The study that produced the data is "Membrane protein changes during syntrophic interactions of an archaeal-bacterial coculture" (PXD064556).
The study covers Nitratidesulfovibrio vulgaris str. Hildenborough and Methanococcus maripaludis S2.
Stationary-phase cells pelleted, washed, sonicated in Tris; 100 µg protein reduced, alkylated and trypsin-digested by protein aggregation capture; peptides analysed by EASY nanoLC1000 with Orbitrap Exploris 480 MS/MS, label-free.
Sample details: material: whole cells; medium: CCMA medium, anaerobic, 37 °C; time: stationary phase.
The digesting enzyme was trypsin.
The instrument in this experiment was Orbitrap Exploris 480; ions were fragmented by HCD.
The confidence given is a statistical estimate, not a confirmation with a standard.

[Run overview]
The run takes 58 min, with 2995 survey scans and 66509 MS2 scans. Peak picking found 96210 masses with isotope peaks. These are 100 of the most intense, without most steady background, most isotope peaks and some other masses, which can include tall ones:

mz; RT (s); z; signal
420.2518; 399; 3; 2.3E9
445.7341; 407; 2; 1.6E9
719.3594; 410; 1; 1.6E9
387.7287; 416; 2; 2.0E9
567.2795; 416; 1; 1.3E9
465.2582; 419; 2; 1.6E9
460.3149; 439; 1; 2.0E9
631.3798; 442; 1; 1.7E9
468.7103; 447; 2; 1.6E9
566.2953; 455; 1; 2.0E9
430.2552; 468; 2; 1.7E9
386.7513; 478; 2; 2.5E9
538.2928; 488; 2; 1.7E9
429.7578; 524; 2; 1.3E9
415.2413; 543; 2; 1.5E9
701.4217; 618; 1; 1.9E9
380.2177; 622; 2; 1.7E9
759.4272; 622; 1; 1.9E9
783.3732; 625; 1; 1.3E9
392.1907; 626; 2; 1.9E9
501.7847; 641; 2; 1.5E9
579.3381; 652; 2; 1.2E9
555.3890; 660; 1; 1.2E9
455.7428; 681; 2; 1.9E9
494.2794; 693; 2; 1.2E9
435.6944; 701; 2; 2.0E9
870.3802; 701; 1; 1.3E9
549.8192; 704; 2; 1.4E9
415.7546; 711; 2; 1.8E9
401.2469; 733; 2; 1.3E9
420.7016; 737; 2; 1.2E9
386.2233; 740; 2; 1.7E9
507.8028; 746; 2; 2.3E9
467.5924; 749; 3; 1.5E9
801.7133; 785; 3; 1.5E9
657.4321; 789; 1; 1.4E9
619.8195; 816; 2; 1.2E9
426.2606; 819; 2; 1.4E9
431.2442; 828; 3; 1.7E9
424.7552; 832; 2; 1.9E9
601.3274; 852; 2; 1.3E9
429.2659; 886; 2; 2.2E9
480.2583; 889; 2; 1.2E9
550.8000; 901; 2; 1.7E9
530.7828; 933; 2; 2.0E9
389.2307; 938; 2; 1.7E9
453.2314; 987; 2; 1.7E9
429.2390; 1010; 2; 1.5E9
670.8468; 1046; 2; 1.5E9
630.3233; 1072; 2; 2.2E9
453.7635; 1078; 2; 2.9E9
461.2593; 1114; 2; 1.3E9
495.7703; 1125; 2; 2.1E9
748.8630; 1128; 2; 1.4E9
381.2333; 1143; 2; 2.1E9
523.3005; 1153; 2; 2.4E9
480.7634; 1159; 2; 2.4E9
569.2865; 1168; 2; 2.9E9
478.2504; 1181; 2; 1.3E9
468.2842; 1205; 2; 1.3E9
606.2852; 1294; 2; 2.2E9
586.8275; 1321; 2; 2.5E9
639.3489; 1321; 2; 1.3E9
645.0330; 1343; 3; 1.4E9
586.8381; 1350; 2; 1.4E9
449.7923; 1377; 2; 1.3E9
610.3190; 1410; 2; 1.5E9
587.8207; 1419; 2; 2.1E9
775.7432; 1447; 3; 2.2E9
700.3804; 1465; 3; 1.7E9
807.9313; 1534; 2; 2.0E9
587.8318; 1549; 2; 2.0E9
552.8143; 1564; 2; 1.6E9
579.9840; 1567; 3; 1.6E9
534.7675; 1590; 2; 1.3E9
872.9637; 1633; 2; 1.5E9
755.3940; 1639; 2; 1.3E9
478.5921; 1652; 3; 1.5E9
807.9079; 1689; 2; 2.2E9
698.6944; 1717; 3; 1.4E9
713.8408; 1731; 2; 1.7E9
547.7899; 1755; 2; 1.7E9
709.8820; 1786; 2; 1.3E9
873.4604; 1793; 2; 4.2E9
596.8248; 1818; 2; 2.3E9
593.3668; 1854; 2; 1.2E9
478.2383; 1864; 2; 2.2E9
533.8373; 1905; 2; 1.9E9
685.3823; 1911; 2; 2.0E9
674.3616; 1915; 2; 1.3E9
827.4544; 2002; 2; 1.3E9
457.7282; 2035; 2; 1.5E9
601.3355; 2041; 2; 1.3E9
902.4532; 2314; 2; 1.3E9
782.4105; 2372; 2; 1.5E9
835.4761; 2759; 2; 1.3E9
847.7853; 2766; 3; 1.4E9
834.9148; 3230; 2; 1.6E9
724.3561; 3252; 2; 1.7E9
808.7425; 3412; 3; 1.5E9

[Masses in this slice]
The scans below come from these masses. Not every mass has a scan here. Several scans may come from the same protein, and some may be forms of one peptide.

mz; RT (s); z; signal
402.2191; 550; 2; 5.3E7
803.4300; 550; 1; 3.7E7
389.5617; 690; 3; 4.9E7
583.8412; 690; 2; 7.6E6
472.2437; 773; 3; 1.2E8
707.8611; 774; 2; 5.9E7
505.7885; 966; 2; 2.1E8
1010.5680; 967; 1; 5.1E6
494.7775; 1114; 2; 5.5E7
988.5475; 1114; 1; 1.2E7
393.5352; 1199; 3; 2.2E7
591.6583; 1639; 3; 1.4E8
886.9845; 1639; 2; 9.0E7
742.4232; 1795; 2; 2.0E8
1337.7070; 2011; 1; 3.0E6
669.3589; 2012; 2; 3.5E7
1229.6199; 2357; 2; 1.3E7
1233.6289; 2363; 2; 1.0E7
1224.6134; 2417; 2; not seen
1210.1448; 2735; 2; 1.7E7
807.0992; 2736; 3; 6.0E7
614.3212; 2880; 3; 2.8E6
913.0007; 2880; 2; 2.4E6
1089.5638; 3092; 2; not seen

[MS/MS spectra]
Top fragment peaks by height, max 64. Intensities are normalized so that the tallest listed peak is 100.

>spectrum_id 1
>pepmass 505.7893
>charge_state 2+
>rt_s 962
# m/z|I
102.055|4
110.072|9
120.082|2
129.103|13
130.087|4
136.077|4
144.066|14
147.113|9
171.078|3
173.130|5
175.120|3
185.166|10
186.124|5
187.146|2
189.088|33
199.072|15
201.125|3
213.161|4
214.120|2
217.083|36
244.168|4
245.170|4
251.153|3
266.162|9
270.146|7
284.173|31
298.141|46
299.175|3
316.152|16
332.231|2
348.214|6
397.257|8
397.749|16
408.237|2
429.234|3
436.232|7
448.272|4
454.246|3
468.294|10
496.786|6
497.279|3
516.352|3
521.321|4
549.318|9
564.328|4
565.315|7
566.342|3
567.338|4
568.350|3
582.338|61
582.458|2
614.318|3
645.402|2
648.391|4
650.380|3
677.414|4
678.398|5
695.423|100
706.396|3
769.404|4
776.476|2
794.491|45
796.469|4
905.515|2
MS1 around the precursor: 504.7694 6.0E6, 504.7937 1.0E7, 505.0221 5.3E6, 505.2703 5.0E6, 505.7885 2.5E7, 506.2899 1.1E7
Shortlist:
1. DTVINALHK (0.99)
From: LL-diaminopimelate aminotransferase (dapL, Q72BI1, Nitratidesulfovibrio vulgaris)
Identified fragments:
y6 695.423
y5 582.338
b3-H2O 298.141
y7 794.491
b2 217.083
a2 189.088
y2 284.173
y7++ 397.749
b3 316.152
b2-H2O 199.072
y1-H2O 129.103
y4 468.294
int VI-CO 185.166
y2-H2O 266.162
immonium H 110.072
y1 147.113
y3 397.257
int NALH 436.232
y5-NH3 565.315
y6++ 348.214
precursor-H2O++ 496.786
y6-NH3 678.398
int TV-CO 173.130
y8++ 448.272
y1-NH3 130.087
int VI 213.161
b6 614.318
int INA 299.175
b4 429.234
precursor-NH3++ 497.279
int LH 251.153
int TV 201.125

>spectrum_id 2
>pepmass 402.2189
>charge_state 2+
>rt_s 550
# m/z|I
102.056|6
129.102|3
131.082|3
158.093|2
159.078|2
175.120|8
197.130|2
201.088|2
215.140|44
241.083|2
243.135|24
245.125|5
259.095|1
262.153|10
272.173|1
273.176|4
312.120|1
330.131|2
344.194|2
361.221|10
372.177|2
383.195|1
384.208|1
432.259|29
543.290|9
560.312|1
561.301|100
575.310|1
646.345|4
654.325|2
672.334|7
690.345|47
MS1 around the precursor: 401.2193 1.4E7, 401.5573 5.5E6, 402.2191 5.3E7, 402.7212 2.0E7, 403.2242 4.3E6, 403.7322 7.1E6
Shortlist:
1. LEEAVSR (0.99)
From: LL-diaminopimelate aminotransferase (dapL, Q72BI1, Nitratidesulfovibrio vulgaris)
Identified fragments:
y5 561.301
y6 690.345
a2 215.140
y4 432.259
b2 243.135
y2 262.153
y3 361.221
y5-H2O 543.290
y1 175.120
y6-H2O 672.334
immonium E 102.056
y2-NH3 245.125
b3 372.177
int EA 201.088
y1-NH3 158.093
y3-NH3 344.194
int EEA 330.131
int EE-H2O 241.083
int EE 259.095
int EEA-H2O 312.120

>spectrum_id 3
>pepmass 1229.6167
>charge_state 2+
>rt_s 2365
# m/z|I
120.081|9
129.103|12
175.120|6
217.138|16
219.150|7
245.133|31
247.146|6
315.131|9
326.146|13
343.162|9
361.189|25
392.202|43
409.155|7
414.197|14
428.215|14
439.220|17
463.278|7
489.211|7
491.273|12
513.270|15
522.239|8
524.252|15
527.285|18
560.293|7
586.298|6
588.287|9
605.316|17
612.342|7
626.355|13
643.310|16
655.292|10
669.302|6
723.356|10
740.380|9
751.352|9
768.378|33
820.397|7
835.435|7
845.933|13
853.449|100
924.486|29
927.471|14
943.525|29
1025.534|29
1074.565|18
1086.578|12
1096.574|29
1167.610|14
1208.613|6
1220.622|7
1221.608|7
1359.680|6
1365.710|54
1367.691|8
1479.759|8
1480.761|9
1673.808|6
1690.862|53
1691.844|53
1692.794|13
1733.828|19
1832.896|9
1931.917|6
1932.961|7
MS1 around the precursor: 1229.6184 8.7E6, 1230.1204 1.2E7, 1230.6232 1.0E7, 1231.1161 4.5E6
Shortlist:
1. MIFVNYPNNPTAATAPLGFYEK (0.99)
From: LL-diaminopimelate aminotransferase (dapL, Q72BI1, Nitratidesulfovibrio vulgaris)
Identified fragments:
y7 853.449
y13 1365.710
y16 1690.862
b3 392.202
b6 768.378
b2 245.133
y8 924.486
y9 1025.534
y10 1096.574
int FVN 361.189
y3 439.220
b5 605.316
a2 217.138
y5 643.310
int FVNY 524.252
int PTAATA 513.270
y11 1167.610
y17++ 927.471
int PNN 326.146
y16++ 845.933
y1-H2O 129.103
b4 491.273
b6-NH3 751.352
immonium F 120.081
b5-NH3 588.287
y14 isotope 1480.761
y14++ 740.380
y14 1479.759
a4 463.278
int FV-CO 219.150
precursor-H2O++ 1220.622
y7-H2O 835.435
int NYPN 489.211
y4 586.298
y16-NH3 1673.808
int FV 247.146

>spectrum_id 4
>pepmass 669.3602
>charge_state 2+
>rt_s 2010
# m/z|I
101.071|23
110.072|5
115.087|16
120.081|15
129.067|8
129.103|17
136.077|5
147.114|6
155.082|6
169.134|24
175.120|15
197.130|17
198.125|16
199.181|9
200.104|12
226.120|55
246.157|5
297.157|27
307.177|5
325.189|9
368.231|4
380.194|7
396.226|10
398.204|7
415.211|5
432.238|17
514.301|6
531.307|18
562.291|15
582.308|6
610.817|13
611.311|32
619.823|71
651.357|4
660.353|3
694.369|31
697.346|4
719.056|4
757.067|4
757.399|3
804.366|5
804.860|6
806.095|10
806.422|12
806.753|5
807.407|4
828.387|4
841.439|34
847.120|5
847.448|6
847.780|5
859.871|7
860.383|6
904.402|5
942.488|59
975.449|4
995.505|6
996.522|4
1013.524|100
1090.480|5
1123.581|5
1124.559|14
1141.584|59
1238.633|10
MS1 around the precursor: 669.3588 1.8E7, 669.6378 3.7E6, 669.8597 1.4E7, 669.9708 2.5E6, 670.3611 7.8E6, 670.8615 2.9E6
Shortlist:
1. VPQATFYVWAR (0.99)
From: LL-diaminopimelate aminotransferase (dapL, Q72BI1, Nitratidesulfovibrio vulgaris)
Identified fragments:
y8 1013.524
y10++ 619.823
y7 942.488
y9 1141.584
int PQ 226.120
y6 841.439
y10-NH3++ 611.311
y5 694.369
int PQA 297.157
a2 169.134
immonium Q 101.071
y4 531.307
y3 432.238
b2 197.130
int PQ-CO 198.125
y9-H2O++ 562.291
immonium F 120.081
y1 175.120
y9-NH3 1124.559
y10-H2O++ 610.817
int QA 200.104
y10 1238.633
b4 396.226
b3 325.189
int PQAT 398.204
y8-H2O 995.505
y2 246.157
y9-H2O 1123.581
immonium Y 136.077
b3-H2O 307.177
y3-NH3 415.211
a4 368.231
b7 807.407
precursor-H2O++ 660.353

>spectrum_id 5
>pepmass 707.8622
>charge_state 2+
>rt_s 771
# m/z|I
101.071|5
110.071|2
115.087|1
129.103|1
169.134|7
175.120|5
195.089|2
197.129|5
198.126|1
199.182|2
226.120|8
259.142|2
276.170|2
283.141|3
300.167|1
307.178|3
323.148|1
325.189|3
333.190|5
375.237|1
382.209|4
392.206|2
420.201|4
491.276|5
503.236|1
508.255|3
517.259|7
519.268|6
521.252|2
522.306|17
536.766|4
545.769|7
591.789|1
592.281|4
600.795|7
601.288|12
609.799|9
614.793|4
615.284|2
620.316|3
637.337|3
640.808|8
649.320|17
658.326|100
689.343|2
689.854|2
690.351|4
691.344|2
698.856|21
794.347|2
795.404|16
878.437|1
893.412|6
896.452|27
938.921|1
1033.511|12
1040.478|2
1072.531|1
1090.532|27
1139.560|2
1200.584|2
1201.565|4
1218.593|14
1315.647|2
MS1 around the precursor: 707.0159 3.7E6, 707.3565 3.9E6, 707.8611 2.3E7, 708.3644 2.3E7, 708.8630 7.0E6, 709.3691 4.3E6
Shortlist:
1. VPQGHTSADFVTR (0.99)
From: LL-diaminopimelate aminotransferase (dapL, Q72BI1, Nitratidesulfovibrio vulgaris)
Identified fragments:
y12++ 658.326
y10 1090.532
y8 896.452
precursor-H2O++ 698.856
y4 522.306
y12-H2O++ 649.320
y7 795.404
y11 1218.593
y9 1033.511
y11-NH3++ 601.288
y11++ 609.799
int PQ 226.120
y11-H2O++ 600.795
a2 169.134
y9++ 517.259
y10++ 545.769
b5 519.268
b9 893.412
y1 175.120
b2 197.129
immonium Q 101.071
a5 491.276
int PQGH 420.201
y10-H2O++ 536.766
b4 382.209
y11-NH3 1201.565
int PQG 283.141
b6 620.316
y9-H2O++ 508.255
b3 325.189
y5 637.337
b3-H2O 307.178
immonium H 110.071
b7-H2O 689.343
b10 1040.478
y12 1315.647
y6-NH3 691.344
y11-H2O 1200.584
y2 276.170
int PQGHT 521.252
b11 1139.560
int GH 195.089
y2-NH3 259.142
y10-H2O 1072.531
y3 375.237
int QGH 323.148
int PQ-CO 198.126
y8-H2O 878.437

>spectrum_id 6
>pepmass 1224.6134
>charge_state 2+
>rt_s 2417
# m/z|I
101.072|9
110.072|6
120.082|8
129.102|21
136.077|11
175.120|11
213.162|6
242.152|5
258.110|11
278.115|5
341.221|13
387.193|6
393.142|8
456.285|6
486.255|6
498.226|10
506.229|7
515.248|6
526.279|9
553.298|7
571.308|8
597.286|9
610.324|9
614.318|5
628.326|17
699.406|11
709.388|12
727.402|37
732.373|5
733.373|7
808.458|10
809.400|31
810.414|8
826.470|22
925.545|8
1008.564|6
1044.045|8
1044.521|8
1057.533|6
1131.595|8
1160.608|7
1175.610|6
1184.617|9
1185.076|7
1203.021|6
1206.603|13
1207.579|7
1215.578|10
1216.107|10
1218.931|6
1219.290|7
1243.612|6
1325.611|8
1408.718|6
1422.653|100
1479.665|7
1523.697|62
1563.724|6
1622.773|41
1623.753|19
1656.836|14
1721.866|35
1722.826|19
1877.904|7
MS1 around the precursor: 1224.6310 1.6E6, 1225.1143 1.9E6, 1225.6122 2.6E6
Shortlist:
1. VLQETGVVVTPGN[Ammonia-loss]GFGTPGEGFFR (0.65)
2. something else (0.35)
From: LL-diaminopimelate aminotransferase (dapL, Q72BI1, Nitratidesulfovibrio vulgaris), if the peptide is right
Identified fragments:
y14 1422.653
y15 1523.697
y16 1622.773
b7 727.402
y7 809.400
b8 826.470
b6 628.326
b3 341.221
b7-H2O 709.388
a7 699.406
int QE 258.110
y1 175.120
precursor-NH3++ 1216.107
b8-H2O 808.458
y4 526.279
b6-H2O 610.324
immonium Q 101.072
immonium F 120.082
b5 571.308
b9 925.545
y13 1325.611
b5-H2O 553.298
y19 1877.904
b2 213.162
b10-H2O 1008.564
int LQ 242.152

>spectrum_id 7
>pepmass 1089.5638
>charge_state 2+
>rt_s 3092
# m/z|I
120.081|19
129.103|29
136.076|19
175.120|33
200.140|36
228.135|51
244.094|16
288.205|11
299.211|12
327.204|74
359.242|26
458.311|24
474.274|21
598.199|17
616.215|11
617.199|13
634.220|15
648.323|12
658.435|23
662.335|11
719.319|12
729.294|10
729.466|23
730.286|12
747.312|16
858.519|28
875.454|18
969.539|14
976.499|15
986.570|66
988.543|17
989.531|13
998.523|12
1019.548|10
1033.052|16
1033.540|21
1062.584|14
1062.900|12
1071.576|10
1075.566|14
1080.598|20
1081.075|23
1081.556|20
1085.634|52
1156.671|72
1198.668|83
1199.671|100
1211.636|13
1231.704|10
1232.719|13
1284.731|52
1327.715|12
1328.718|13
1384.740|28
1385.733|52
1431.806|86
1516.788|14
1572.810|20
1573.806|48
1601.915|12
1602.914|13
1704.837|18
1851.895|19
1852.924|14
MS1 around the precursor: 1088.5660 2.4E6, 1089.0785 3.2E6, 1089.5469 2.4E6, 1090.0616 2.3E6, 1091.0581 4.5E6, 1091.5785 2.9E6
Shortlist:
1. ENMDSGIFQAVQEASIVALR (0.90)
From: LL-diaminopimelate aminotransferase (dapL, Q72BI1, Nitratidesulfovibrio vulgaris)
Identified fragments:
y13 1431.806
y11 1156.671
y9 986.570
y10 1085.634
y12 1284.731
y1 175.120
y8 858.519
y3 359.242
y4 458.311
y7 729.466
y6 658.435
immonium F 120.081
b2 244.094
b7 747.312
b6 634.220
y9-NH3 969.539
b6-NH3 617.199
y15 isotope 1602.914
b7-NH3 730.286
y15 1601.915
y2 288.205
b6-H2O 616.215
b7-H2O 729.294

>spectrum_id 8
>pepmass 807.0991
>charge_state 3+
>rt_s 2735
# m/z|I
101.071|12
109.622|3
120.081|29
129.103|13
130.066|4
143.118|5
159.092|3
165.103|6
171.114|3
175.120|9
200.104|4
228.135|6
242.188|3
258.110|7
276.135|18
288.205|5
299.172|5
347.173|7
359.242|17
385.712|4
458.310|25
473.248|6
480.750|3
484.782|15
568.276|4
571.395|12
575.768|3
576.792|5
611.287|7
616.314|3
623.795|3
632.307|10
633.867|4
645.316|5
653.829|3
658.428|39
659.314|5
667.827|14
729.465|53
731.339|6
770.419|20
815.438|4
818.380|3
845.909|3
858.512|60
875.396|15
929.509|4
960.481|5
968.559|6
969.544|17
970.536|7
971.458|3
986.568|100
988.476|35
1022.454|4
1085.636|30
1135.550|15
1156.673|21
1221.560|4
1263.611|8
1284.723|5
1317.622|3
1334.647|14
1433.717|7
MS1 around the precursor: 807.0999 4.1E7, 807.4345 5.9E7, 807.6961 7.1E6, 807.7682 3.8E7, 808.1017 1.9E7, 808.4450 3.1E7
Relative to scan 7, this peptide measures about 241.16 Da heavier. The peaks in common include scan 7's y4, y6, y7, y8, y9, y10, y11 and y12. Moved by the same mass: that scan's b6 to 875.396 (b8 here), b7 to 988.476 (b9 here).
Shortlist:
1. IKENMDSGIFQAVQEASIVALR (0.98)
From: LL-diaminopimelate aminotransferase (dapL, Q72BI1, Nitratidesulfovibrio vulgaris)
Identified fragments:
y9 986.568
y8 858.512
y7 729.465
y6 658.428
b9 988.476
y10 1085.636
immonium F 120.081
y4 458.310
y11 1156.673
int FQ 276.135
y9-NH3 969.544
y3 359.242
b8 875.396
y9-H2O++ 484.782
b10 1135.550
b12 1334.647
b12++ 667.827
y5 571.395
immonium Q 101.071
b11++ 632.307
y1 175.120
b11 1263.611
b13 1433.717
int FQA 347.173
int QE 258.110
y9-H2O 968.559
b6 731.339
int VQ 228.135
a9 960.481
int GI-CO 143.118
b12-NH3++ 659.314
y12 1284.723
int QAV 299.172
y2 288.205
int QA 200.104
y12-H2O++ 633.867
b10++ 568.276
b9-NH3 971.458
b12-NH3 1317.622
b2 242.188
b7 818.380
b11-NH3++ 623.795
b5 616.314
int GI 171.114
b15++ 845.909

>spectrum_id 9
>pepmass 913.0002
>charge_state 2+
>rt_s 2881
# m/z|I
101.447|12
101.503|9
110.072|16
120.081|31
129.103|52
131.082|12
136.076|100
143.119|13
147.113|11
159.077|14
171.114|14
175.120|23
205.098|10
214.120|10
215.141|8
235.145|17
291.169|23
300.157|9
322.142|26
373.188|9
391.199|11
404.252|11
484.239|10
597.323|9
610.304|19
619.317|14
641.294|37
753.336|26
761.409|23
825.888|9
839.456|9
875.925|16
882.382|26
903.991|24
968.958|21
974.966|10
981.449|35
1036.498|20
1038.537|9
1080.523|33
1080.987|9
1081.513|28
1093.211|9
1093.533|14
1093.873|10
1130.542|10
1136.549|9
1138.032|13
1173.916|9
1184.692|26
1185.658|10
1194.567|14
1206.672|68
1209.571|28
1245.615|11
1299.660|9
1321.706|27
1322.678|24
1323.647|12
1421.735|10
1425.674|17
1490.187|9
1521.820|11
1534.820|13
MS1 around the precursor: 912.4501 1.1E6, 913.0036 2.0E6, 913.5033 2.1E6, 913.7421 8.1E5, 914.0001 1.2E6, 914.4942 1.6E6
Shortlist:
1. FGVSLDPATEVIGLIGSK + a sodium ion in place of a proton (+21.982 Da) (site open) (0.90)
From: LL-diaminopimelate aminotransferase (dapL, Q72BI1, Nitratidesulfovibrio vulgaris)
Identified fragments:
y12 1206.672
y1-H2O 129.103
immonium F 120.081
y13 1321.706
precursor-H2O++ 903.991
y15++ 761.409
y3 291.169
b6 619.317
b15 1534.820
y15 1521.820
b4 391.199
y1 147.113
y4 404.252
b2 205.098
b14 1421.735
y17++ 839.456
b4-H2O 373.188

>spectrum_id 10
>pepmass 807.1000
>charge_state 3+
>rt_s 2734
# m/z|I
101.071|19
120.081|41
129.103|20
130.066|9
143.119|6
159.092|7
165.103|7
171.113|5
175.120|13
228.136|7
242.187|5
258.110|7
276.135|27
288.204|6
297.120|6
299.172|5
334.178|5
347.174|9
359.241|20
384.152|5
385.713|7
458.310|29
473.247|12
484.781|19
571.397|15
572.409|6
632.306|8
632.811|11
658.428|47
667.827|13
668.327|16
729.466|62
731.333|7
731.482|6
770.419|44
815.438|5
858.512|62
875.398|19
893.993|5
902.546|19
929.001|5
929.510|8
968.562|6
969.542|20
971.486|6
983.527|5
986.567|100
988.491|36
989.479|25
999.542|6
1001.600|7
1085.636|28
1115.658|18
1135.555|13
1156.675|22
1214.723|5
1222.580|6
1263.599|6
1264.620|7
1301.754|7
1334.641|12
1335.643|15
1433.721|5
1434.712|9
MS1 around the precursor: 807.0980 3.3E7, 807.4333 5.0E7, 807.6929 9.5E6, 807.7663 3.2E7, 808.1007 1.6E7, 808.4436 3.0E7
Same precursor as scan 8 and at about the same time. Recurring here: that scan's y4, y5, y6, y7, y8, y9, y10 and y11.
Shortlist:
1. IKENMDSGIFQAVQEASIVALR (0.99)
From: LL-diaminopimelate aminotransferase (dapL, Q72BI1, Nitratidesulfovibrio vulgaris)
Identified fragments:
y9 986.567
y8 858.512
y7 729.466
y6 658.428
immonium F 120.081
b9 988.491
y4 458.310
y10 1085.636
int FQ 276.135
y11 1156.675
y3 359.241
y9-NH3 969.542
y9-H2O++ 484.781
b8 875.398
immonium Q 101.071
b12++ isotope 668.327
y5 571.397
b12 isotope 1335.643
b12++ 667.827
b10 1135.555
y1 175.120
b12 1334.641
b11++ isotope 632.811
int FQA 347.174
b11++ 632.306
int QE 258.110
int VQ 228.136
b11 1263.599
y2 288.204
y9-H2O 968.562
int GI-CO 143.119
b13 1433.721
int QAV 299.172
int GI 171.113
b2 242.187
Likely also present: SFVLKEPDRMVVDLVGAWTVNVPTVPSNR/4 at m/z 807.19, with b3 334.178, y4 473.247, y7 770.419, y9 983.527

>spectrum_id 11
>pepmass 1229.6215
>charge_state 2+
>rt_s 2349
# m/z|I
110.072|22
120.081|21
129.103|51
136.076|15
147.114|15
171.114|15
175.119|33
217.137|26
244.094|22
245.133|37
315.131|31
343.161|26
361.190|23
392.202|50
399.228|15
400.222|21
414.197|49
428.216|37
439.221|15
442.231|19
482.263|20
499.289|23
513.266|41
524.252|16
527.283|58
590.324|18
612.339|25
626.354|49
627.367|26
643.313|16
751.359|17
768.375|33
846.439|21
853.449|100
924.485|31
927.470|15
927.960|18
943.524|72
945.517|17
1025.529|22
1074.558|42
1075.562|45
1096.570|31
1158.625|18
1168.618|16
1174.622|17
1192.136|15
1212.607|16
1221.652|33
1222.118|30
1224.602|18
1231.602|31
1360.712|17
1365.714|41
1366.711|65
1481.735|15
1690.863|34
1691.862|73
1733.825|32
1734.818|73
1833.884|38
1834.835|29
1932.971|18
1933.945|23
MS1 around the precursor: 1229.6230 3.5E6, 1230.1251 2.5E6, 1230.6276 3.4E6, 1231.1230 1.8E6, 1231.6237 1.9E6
Same precursor as scan 3 and at about the same time. Recurring here: that scan's y5, y7, y8, y9, y10, y13, y16 and y17++.
Shortlist:
1. MIFVNYPNNPTAATAPLGFYEK (0.99)
From: LL-diaminopimelate aminotransferase (dapL, Q72BI1, Nitratidesulfovibrio vulgaris)
Identified fragments:
y7 853.449
y13 isotope 1366.711
y1-H2O 129.103
b3 392.202
int PTAATA 513.266
y13 1365.714
b2 245.133
y16 1690.863
b6 768.375
y10 1096.570
y8 924.485
a2 217.137
int FVN 361.190
y9 1025.529
immonium F 120.081
int PTAAT 442.231
b6-NH3 751.359
int FVNY 524.252
y5 643.313
y1 147.114
immonium Y 136.076
y3 439.221
y17++ 927.470

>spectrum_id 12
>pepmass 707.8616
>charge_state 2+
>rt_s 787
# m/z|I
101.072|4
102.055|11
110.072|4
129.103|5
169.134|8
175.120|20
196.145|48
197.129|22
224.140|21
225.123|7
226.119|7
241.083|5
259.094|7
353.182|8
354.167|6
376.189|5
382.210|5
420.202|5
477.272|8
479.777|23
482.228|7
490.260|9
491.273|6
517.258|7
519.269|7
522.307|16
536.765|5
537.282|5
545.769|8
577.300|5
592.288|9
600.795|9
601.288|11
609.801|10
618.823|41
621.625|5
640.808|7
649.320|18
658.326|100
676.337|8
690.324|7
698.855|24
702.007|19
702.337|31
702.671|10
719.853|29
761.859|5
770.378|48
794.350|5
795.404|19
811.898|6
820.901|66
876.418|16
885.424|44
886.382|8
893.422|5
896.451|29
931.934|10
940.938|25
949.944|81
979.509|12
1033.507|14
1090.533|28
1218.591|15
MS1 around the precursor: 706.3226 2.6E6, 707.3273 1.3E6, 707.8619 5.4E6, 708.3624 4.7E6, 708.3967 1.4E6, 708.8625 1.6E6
The same precursor as scan 5 and at about the same time. Shared peaks include that scan's y8, y9, y9++, y10, y10++, y11, y11++ and y12++.
Shortlist:
1. VPQGHTSADFVTR (0.99)
From: LL-diaminopimelate aminotransferase (dapL, Q72BI1, Nitratidesulfovibrio vulgaris)
Identified fragments:
y12++ 658.326
y8 896.451
y10 1090.533
precursor-H2O++ 698.855
b2 197.129
y1 175.120
y7 795.404
y12-H2O++ 649.320
y4 522.307
y11 1218.591
y9 1033.507
y11-NH3++ 601.288
y11++ 609.801
y11-H2O++ 600.795
y10++ 545.769
a2 169.134
y9++ 517.258
b5 519.269
b7-NH3 690.324
a5 491.273
int PQGH 420.202
y10-H2O++ 536.765
b4 382.210
b9 893.422
immonium Q 101.072
immonium H 110.072

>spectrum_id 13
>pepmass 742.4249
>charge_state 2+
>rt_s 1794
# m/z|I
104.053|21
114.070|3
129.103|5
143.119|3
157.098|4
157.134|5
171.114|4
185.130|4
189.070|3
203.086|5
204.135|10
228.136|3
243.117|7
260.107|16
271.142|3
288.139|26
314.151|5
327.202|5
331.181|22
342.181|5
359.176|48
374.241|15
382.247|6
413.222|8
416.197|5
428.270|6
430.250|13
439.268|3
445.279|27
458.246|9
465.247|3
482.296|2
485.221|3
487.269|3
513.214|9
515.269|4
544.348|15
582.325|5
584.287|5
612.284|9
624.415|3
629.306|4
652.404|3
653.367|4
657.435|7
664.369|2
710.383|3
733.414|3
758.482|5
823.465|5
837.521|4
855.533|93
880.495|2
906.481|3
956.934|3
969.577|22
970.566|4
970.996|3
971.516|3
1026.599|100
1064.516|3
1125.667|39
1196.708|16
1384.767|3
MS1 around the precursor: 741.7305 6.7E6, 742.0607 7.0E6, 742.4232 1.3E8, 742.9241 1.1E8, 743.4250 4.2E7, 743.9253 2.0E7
Shortlist:
1. VGMAVGNPTLVAGLGK (0.99)
From: LL-diaminopimelate aminotransferase (dapL, Q72BI1, Nitratidesulfovibrio vulgaris)
Identified fragments:
y11 1026.599
y9 855.533
b4 359.176
y12 1125.667
y5 445.279
b3 288.139
y10 969.577
a4 331.181
immonium M 104.053
int GMA 260.107
y13 1196.708
y6 544.348
y4 374.241
a5 430.250
y2 204.135
b7-NH3 612.284
b5 458.246
y7 657.435
y9++ 428.270
int MA 203.086
int AVGN 342.181
a2 129.103
y8 758.482
b7 629.306
int AV 171.114
b6 515.269
y9-H2O 837.521
b2 157.098
int AVG 228.136
int GM 189.070
int AV-CO 143.119
y15 1384.767
int VGN 271.142
precursor-H2O++ 733.414
a6 487.269
int PTLVA 482.296

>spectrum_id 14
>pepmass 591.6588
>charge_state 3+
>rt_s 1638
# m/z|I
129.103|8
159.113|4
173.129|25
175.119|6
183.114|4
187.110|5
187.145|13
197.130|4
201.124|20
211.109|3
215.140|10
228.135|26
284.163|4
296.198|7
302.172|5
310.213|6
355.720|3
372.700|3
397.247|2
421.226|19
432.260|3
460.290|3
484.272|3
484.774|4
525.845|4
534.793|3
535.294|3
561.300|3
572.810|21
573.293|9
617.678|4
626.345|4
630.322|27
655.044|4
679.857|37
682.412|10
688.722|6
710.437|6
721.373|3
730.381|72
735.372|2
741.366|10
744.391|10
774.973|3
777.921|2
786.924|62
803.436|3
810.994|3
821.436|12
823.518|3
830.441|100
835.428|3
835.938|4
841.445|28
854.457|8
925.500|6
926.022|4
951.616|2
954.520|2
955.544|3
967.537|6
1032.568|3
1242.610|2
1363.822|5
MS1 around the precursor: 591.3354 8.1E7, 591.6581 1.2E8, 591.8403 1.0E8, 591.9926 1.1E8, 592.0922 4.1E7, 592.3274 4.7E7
Relative to scan 2, this peptide measures about 969.53 Da heavier. Shared peaks include scan 2's y1, y4 and y5.
Shortlist:
1. ISLTVDNARLEEAVSR (0.99)
From: LL-diaminopimelate aminotransferase (dapL, Q72BI1, Nitratidesulfovibrio vulgaris)
Identified fragments:
y15++ 830.441
y13++ 730.381
y14++ 786.924
y12++ 679.857
y11++ 630.322
a2 173.129
y10++ 572.810
b2 201.124
int LT-CO 187.145
y15-H2O++ 821.436
int LT 215.140
b3-H2O 296.198
y1 175.119
int VS 187.110
int SLT 302.172
int VS-CO 159.113
b2-H2O 183.114
int SLT-H2O 284.163
int LT-H2O 197.130
y7 803.436
y4 432.260
y5 561.300
y13-H2O++ 721.373
y11-NH3 1242.610
y14-H2O++ 777.921
b4-H2O 397.247

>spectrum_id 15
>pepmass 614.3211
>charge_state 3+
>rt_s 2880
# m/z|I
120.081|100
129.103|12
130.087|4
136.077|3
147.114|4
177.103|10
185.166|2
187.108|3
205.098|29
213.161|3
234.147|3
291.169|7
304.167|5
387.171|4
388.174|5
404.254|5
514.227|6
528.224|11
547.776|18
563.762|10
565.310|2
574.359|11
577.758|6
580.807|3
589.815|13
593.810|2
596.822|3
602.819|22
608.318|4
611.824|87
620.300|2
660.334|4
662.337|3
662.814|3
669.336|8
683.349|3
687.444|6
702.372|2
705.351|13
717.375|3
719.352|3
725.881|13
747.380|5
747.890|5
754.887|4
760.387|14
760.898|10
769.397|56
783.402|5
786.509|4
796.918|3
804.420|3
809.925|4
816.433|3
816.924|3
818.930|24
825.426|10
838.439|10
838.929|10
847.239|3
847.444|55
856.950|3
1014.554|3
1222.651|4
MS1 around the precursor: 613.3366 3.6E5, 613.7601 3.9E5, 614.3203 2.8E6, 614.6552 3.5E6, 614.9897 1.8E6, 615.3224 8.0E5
Relative to scan 9, the neutral mass is about 15.96 Da heavier. Shared peaks include scan 9's b2, y1, y3 and y4. Moved by the same mass, divided by the ion's charge: scan 9's y12 to 1222.651, y15++ to 769.397, y17++ to 847.444.
Shortlist:
1. FGVSLDPATEVIGLIGSK + a calcium ion in place of two protons (+37.947 Da) (site open) (0.90)
From: LL-diaminopimelate aminotransferase (dapL, Q72BI1, Nitratidesulfovibrio vulgaris)
Identified fragments:
immonium F 120.081
y12++ 611.824
y15++ 769.397
y17++ 847.444
b2 205.098
y16++ 818.930
y12-H2O++ 602.819
y15-H2O++ 760.387
y14++ 725.881
y1-H2O 129.103
y6 574.359
y17-H2O++ 838.439
a2 177.103
y17-NH3++ 838.929
y13++ 669.336
y3 291.169
y7 687.444
y4 404.254
b3 304.167
precursor-H2O+++ 608.318
y13-H2O++ 660.334
y1 147.114
y1-NH3 130.087
y12 1222.651
y8 786.509
y16-H2O++ 809.925
int VI 213.161
y14-NH3++ 717.375
int VS 187.108
y2 234.147
int VI-CO 185.166

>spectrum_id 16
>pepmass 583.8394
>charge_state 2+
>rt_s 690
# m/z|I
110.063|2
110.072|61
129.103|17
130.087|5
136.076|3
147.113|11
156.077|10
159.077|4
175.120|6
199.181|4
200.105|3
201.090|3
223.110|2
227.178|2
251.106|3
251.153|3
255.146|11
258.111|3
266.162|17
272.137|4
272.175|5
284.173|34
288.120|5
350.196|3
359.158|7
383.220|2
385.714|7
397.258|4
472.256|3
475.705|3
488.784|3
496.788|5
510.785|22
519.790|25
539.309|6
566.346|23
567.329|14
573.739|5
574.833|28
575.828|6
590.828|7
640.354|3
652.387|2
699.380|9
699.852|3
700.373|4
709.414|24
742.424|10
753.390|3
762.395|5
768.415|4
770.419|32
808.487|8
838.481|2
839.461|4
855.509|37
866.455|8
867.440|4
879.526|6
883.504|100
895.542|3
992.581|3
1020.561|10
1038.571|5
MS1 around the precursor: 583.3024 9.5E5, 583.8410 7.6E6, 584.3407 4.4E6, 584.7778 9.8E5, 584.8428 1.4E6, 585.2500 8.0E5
Against scan 1, the neutral mass is about 156.10 Da heavier. Recurring here: scan 1's y1, y2 and y3. Moved by the same mass: scan 1's b3 to 472.256 (b4 here), b6 to 770.419 (b7 here).
Shortlist:
1. RDTVINALHK (0.99)
From: LL-diaminopimelate aminotransferase (dapL, Q72BI1, Nitratidesulfovibrio vulgaris)
Identified fragments:
b8 883.504
immonium H 110.072
a8 855.509
y2 284.173
b7 770.419
precursor-H2O++ 574.833
b9++ 510.785
y2-H2O 266.162
y1-H2O 129.103
b5-H2O 567.329
y1 147.113
b9 1020.561
a7 742.424
b6 699.380
b7++ 385.714
y9-H2O++ 496.788
y1-NH3 130.087
y3 397.258
b2 272.137
b7-NH3 753.390
b6++ 350.196
y8 895.542
b4 472.256
int LH 251.153
Likely also present: TGEAVGIVQHR/2 at m/z 583.82, with b2 159.077, y1 175.120, b3 288.120, b4 359.158, y4 539.309, y5 652.387, y6 709.414, y7 808.487, y8 879.526

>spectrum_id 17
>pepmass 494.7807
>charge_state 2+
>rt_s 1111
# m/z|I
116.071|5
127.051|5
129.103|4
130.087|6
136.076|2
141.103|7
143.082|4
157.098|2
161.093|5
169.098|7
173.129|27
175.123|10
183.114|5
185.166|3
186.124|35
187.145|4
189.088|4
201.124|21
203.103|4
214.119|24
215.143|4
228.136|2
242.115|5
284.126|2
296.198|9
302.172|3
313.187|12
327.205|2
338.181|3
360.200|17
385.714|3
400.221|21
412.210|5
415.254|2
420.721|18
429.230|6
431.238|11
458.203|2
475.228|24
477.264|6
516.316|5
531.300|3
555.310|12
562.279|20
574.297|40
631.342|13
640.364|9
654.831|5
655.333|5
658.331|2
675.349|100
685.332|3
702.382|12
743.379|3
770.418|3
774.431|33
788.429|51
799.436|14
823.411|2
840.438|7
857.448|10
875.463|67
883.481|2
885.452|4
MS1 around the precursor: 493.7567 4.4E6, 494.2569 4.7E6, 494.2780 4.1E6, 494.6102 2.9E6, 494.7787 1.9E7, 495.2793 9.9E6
Shortlist:
1. ISLTVDNAR (0.99)
From: LL-diaminopimelate aminotransferase (dapL, Q72BI1, Nitratidesulfovibrio vulgaris)
Identified fragments:
y6 675.349
y8 875.463
y7 788.429
y5 574.297
a2 173.129
y4 475.228
b2 201.124
y3 360.200
y8-H2O 857.448
b3-H2O 296.198
y8-H2O++ 429.230
b2-H2O 183.114
int SLT 302.172
y7-H2O++ 385.714
y7-H2O 770.418
y4-NH3 458.203
b4 415.254

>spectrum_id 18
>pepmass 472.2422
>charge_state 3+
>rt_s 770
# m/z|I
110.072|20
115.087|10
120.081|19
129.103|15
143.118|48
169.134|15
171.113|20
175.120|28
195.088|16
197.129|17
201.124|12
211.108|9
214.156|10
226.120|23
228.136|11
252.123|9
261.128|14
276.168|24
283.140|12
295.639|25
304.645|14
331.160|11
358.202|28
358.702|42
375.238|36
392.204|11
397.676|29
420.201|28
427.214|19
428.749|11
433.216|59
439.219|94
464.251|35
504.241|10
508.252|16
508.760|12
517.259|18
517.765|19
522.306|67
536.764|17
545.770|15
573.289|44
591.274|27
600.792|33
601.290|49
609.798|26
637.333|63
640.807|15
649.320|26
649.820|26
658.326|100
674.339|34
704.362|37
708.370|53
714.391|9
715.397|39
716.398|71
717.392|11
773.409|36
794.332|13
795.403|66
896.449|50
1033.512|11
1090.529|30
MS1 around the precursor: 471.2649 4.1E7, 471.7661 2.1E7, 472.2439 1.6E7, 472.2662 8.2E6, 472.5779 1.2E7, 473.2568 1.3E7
Same neutral mass as scan 12, at another charge and at about the same time. Shared peaks include that scan's y7, y8, y9, y9++, y10, y10++, y11++ and y12++.
Shortlist:
1. VPQGHTSADFVTR (0.99)
From: LL-diaminopimelate aminotransferase (dapL, Q72BI1, Nitratidesulfovibrio vulgaris)
Identified fragments:
y12++ 658.326
y12+++ 439.219
y4 522.306
y7 795.403
y5 637.333
y6 708.370
y8 896.449
y11-NH3++ 601.290
y3 375.238
y11-H2O++ 600.792
y10 1090.529
y1 175.120
int PQGH 420.201
y12-H2O++ isotope 649.820
y12-H2O++ 649.320
y11++ 609.798
y2 276.168
int PQ 226.120
immonium H 110.072
immonium F 120.081
y9++ 517.259
b2 197.129
y10-H2O++ 536.764
int GH 195.088
y9-H2O++ 508.252
a2 169.134
y10++ 545.770
int PQG 283.140
int VT 201.124
y9 1033.512

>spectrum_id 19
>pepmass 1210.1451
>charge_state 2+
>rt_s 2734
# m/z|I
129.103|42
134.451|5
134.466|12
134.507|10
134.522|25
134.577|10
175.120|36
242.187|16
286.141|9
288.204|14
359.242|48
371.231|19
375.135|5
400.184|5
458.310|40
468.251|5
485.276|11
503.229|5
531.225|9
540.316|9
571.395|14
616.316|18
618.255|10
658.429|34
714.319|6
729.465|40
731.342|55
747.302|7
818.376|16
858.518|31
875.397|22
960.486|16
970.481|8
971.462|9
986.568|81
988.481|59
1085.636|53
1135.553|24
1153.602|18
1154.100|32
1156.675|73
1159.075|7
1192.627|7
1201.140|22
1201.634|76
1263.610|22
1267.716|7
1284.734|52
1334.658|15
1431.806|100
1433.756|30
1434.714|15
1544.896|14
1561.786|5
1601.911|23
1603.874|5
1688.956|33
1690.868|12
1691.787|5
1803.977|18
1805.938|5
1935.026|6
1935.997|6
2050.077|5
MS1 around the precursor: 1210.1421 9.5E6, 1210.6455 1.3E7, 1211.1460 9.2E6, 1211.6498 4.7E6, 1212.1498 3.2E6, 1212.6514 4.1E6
Same neutral mass as scan 8, at another charge and at about the same time. Shared peaks include scan 8's y4, y5, y6, y7, y9, y10, y11 and y12.
Shortlist:
1. IKENMDSGIFQAVQEASIVALR (0.99)
From: LL-diaminopimelate aminotransferase (dapL, Q72BI1, Nitratidesulfovibrio vulgaris)
Identified fragments:
y13 1431.806
y9 986.568
precursor-NH3++ 1201.634
y11 1156.675
b9 988.481
b6 731.342
y10 1085.636
y12 1284.734
y3 359.242
y7 729.465
y4 458.310
y1 175.120
y6 658.429
y16 1688.956
y21++ isotope 1154.100
b10 1135.553
y15 1601.911
precursor-H2O++ 1201.140
b8 875.397
b11 1263.610
b3 371.231
b5 616.316
y17 1803.977
y21++ 1153.602
a9 960.486
b2 242.187
b7 818.376
b12 1334.658
y2 288.204
y5 571.395
y14 1544.896
b4 485.276
b9-NH3 971.462
b9-H2O 970.481
y12-NH3 1267.716
b6-NH3 714.319
y18 1935.026
int ENM 375.135
int KENM 503.229
b4-NH3 468.251
b14 1561.786

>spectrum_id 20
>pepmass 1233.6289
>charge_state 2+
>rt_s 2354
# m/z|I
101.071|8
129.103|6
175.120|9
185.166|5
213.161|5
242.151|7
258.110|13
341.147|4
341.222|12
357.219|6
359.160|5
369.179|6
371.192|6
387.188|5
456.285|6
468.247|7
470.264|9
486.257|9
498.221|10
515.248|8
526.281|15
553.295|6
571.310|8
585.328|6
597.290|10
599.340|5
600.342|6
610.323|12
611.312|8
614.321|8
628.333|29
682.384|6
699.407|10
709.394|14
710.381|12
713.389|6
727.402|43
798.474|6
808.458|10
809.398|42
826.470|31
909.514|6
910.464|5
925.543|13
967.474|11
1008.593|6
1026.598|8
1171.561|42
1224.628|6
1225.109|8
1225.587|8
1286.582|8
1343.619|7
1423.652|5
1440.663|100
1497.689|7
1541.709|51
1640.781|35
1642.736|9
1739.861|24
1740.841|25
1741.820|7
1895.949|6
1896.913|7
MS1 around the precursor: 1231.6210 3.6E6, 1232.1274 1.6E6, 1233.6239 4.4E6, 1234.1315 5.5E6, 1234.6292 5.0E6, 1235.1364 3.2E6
Shortlist:
1. VLQETGVVVTPGN[Deamidated]GFGTPGEGFFR (0.99)
From: LL-diaminopimelate aminotransferase (dapL, Q72BI1, Nitratidesulfovibrio vulgaris)
Identified fragments:
y14 1440.663
y15 1541.709
b7 727.402
y7 809.398
y11 1171.561
y16 1640.781
b8 826.470
b6 628.333
y17 1739.861
y4 526.281
b7-H2O 709.394
int QE 258.110
b9 925.543
b7-NH3 710.381
b3 341.222
b6-H2O 610.323
y9 967.474
b8-H2O 808.458
a7 699.407
y1 175.120
b4 470.264
b5 571.310
b10 1026.598
immonium Q 101.071
precursor-NH3++ 1225.109
y12 1286.582
b6-NH3 611.312
int LQ 242.151
y13 1343.619
y19 1895.949
int LQE 371.192
a6 600.342
a8 798.474
precursor-H2O++ 1224.628
int ETGV 387.188
b2 213.161
a2 185.166
int QET 359.160
int PGEG 341.147

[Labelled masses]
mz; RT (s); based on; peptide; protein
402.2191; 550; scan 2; LEEAVSR; dapL
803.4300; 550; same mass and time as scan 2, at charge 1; LEEAVSR; dapL
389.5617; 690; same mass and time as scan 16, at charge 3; RDTVINALHK; dapL
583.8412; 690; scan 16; RDTVINALHK; dapL
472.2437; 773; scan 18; VPQGHTSADFVTR; dapL
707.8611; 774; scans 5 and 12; VPQGHTSADFVTR; dapL
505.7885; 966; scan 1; DTVINALHK; dapL
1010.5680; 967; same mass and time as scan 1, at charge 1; DTVINALHK; dapL
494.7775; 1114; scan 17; ISLTVDNAR; dapL
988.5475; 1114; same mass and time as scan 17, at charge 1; ISLTVDNAR; dapL
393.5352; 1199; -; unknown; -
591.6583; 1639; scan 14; ISLTVDNARLEEAVSR; dapL
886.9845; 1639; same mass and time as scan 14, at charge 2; ISLTVDNARLEEAVSR; dapL
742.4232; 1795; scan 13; VGMAVGNPTLVAGLGK; dapL
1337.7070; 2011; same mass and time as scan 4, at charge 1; VPQATFYVWAR; dapL
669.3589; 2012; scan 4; VPQATFYVWAR; dapL
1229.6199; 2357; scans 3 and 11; MIFVNYPNNPTAATAPLGFYEK; dapL
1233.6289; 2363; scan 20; VLQETGVVVTPGN[Deamidated]GFGTPGEGFFR; dapL
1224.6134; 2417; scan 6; VLQETGVVVTPGN[Ammonia-loss]GFGTPGEGFFR (uncertain); dapL, if the peptide is right
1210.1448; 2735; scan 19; IKENMDSGIFQAVQEASIVALR; dapL
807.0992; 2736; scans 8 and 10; IKENMDSGIFQAVQEASIVALR; dapL
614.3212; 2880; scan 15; FGVSLDPATEVIGLIGSK with a calcium ion in place of two protons (+37.947 Da); the site is not settled; dapL
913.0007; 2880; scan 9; FGVSLDPATEVIGLIGSK with a sodium ion in place of a proton (+21.982 Da); the site is not settled; dapL
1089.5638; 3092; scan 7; ENMDSGIFQAVQEASIVALR; dapL

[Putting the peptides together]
- Scans 1, 2, 3, 4, 5, 7, 8, 9, 10, 11, 12, 13, 14, 15, 16, 17, 18, 19 and 20: 13 peptides of LL-diaminopimelate aminotransferase (dapL, Q72BI1, Nitratidesulfovibrio vulgaris). These scans cover residues 88-105, 171-192, 251-288, 305-314 and 321-384 of its 388 residues. Scan 6 may belong here too.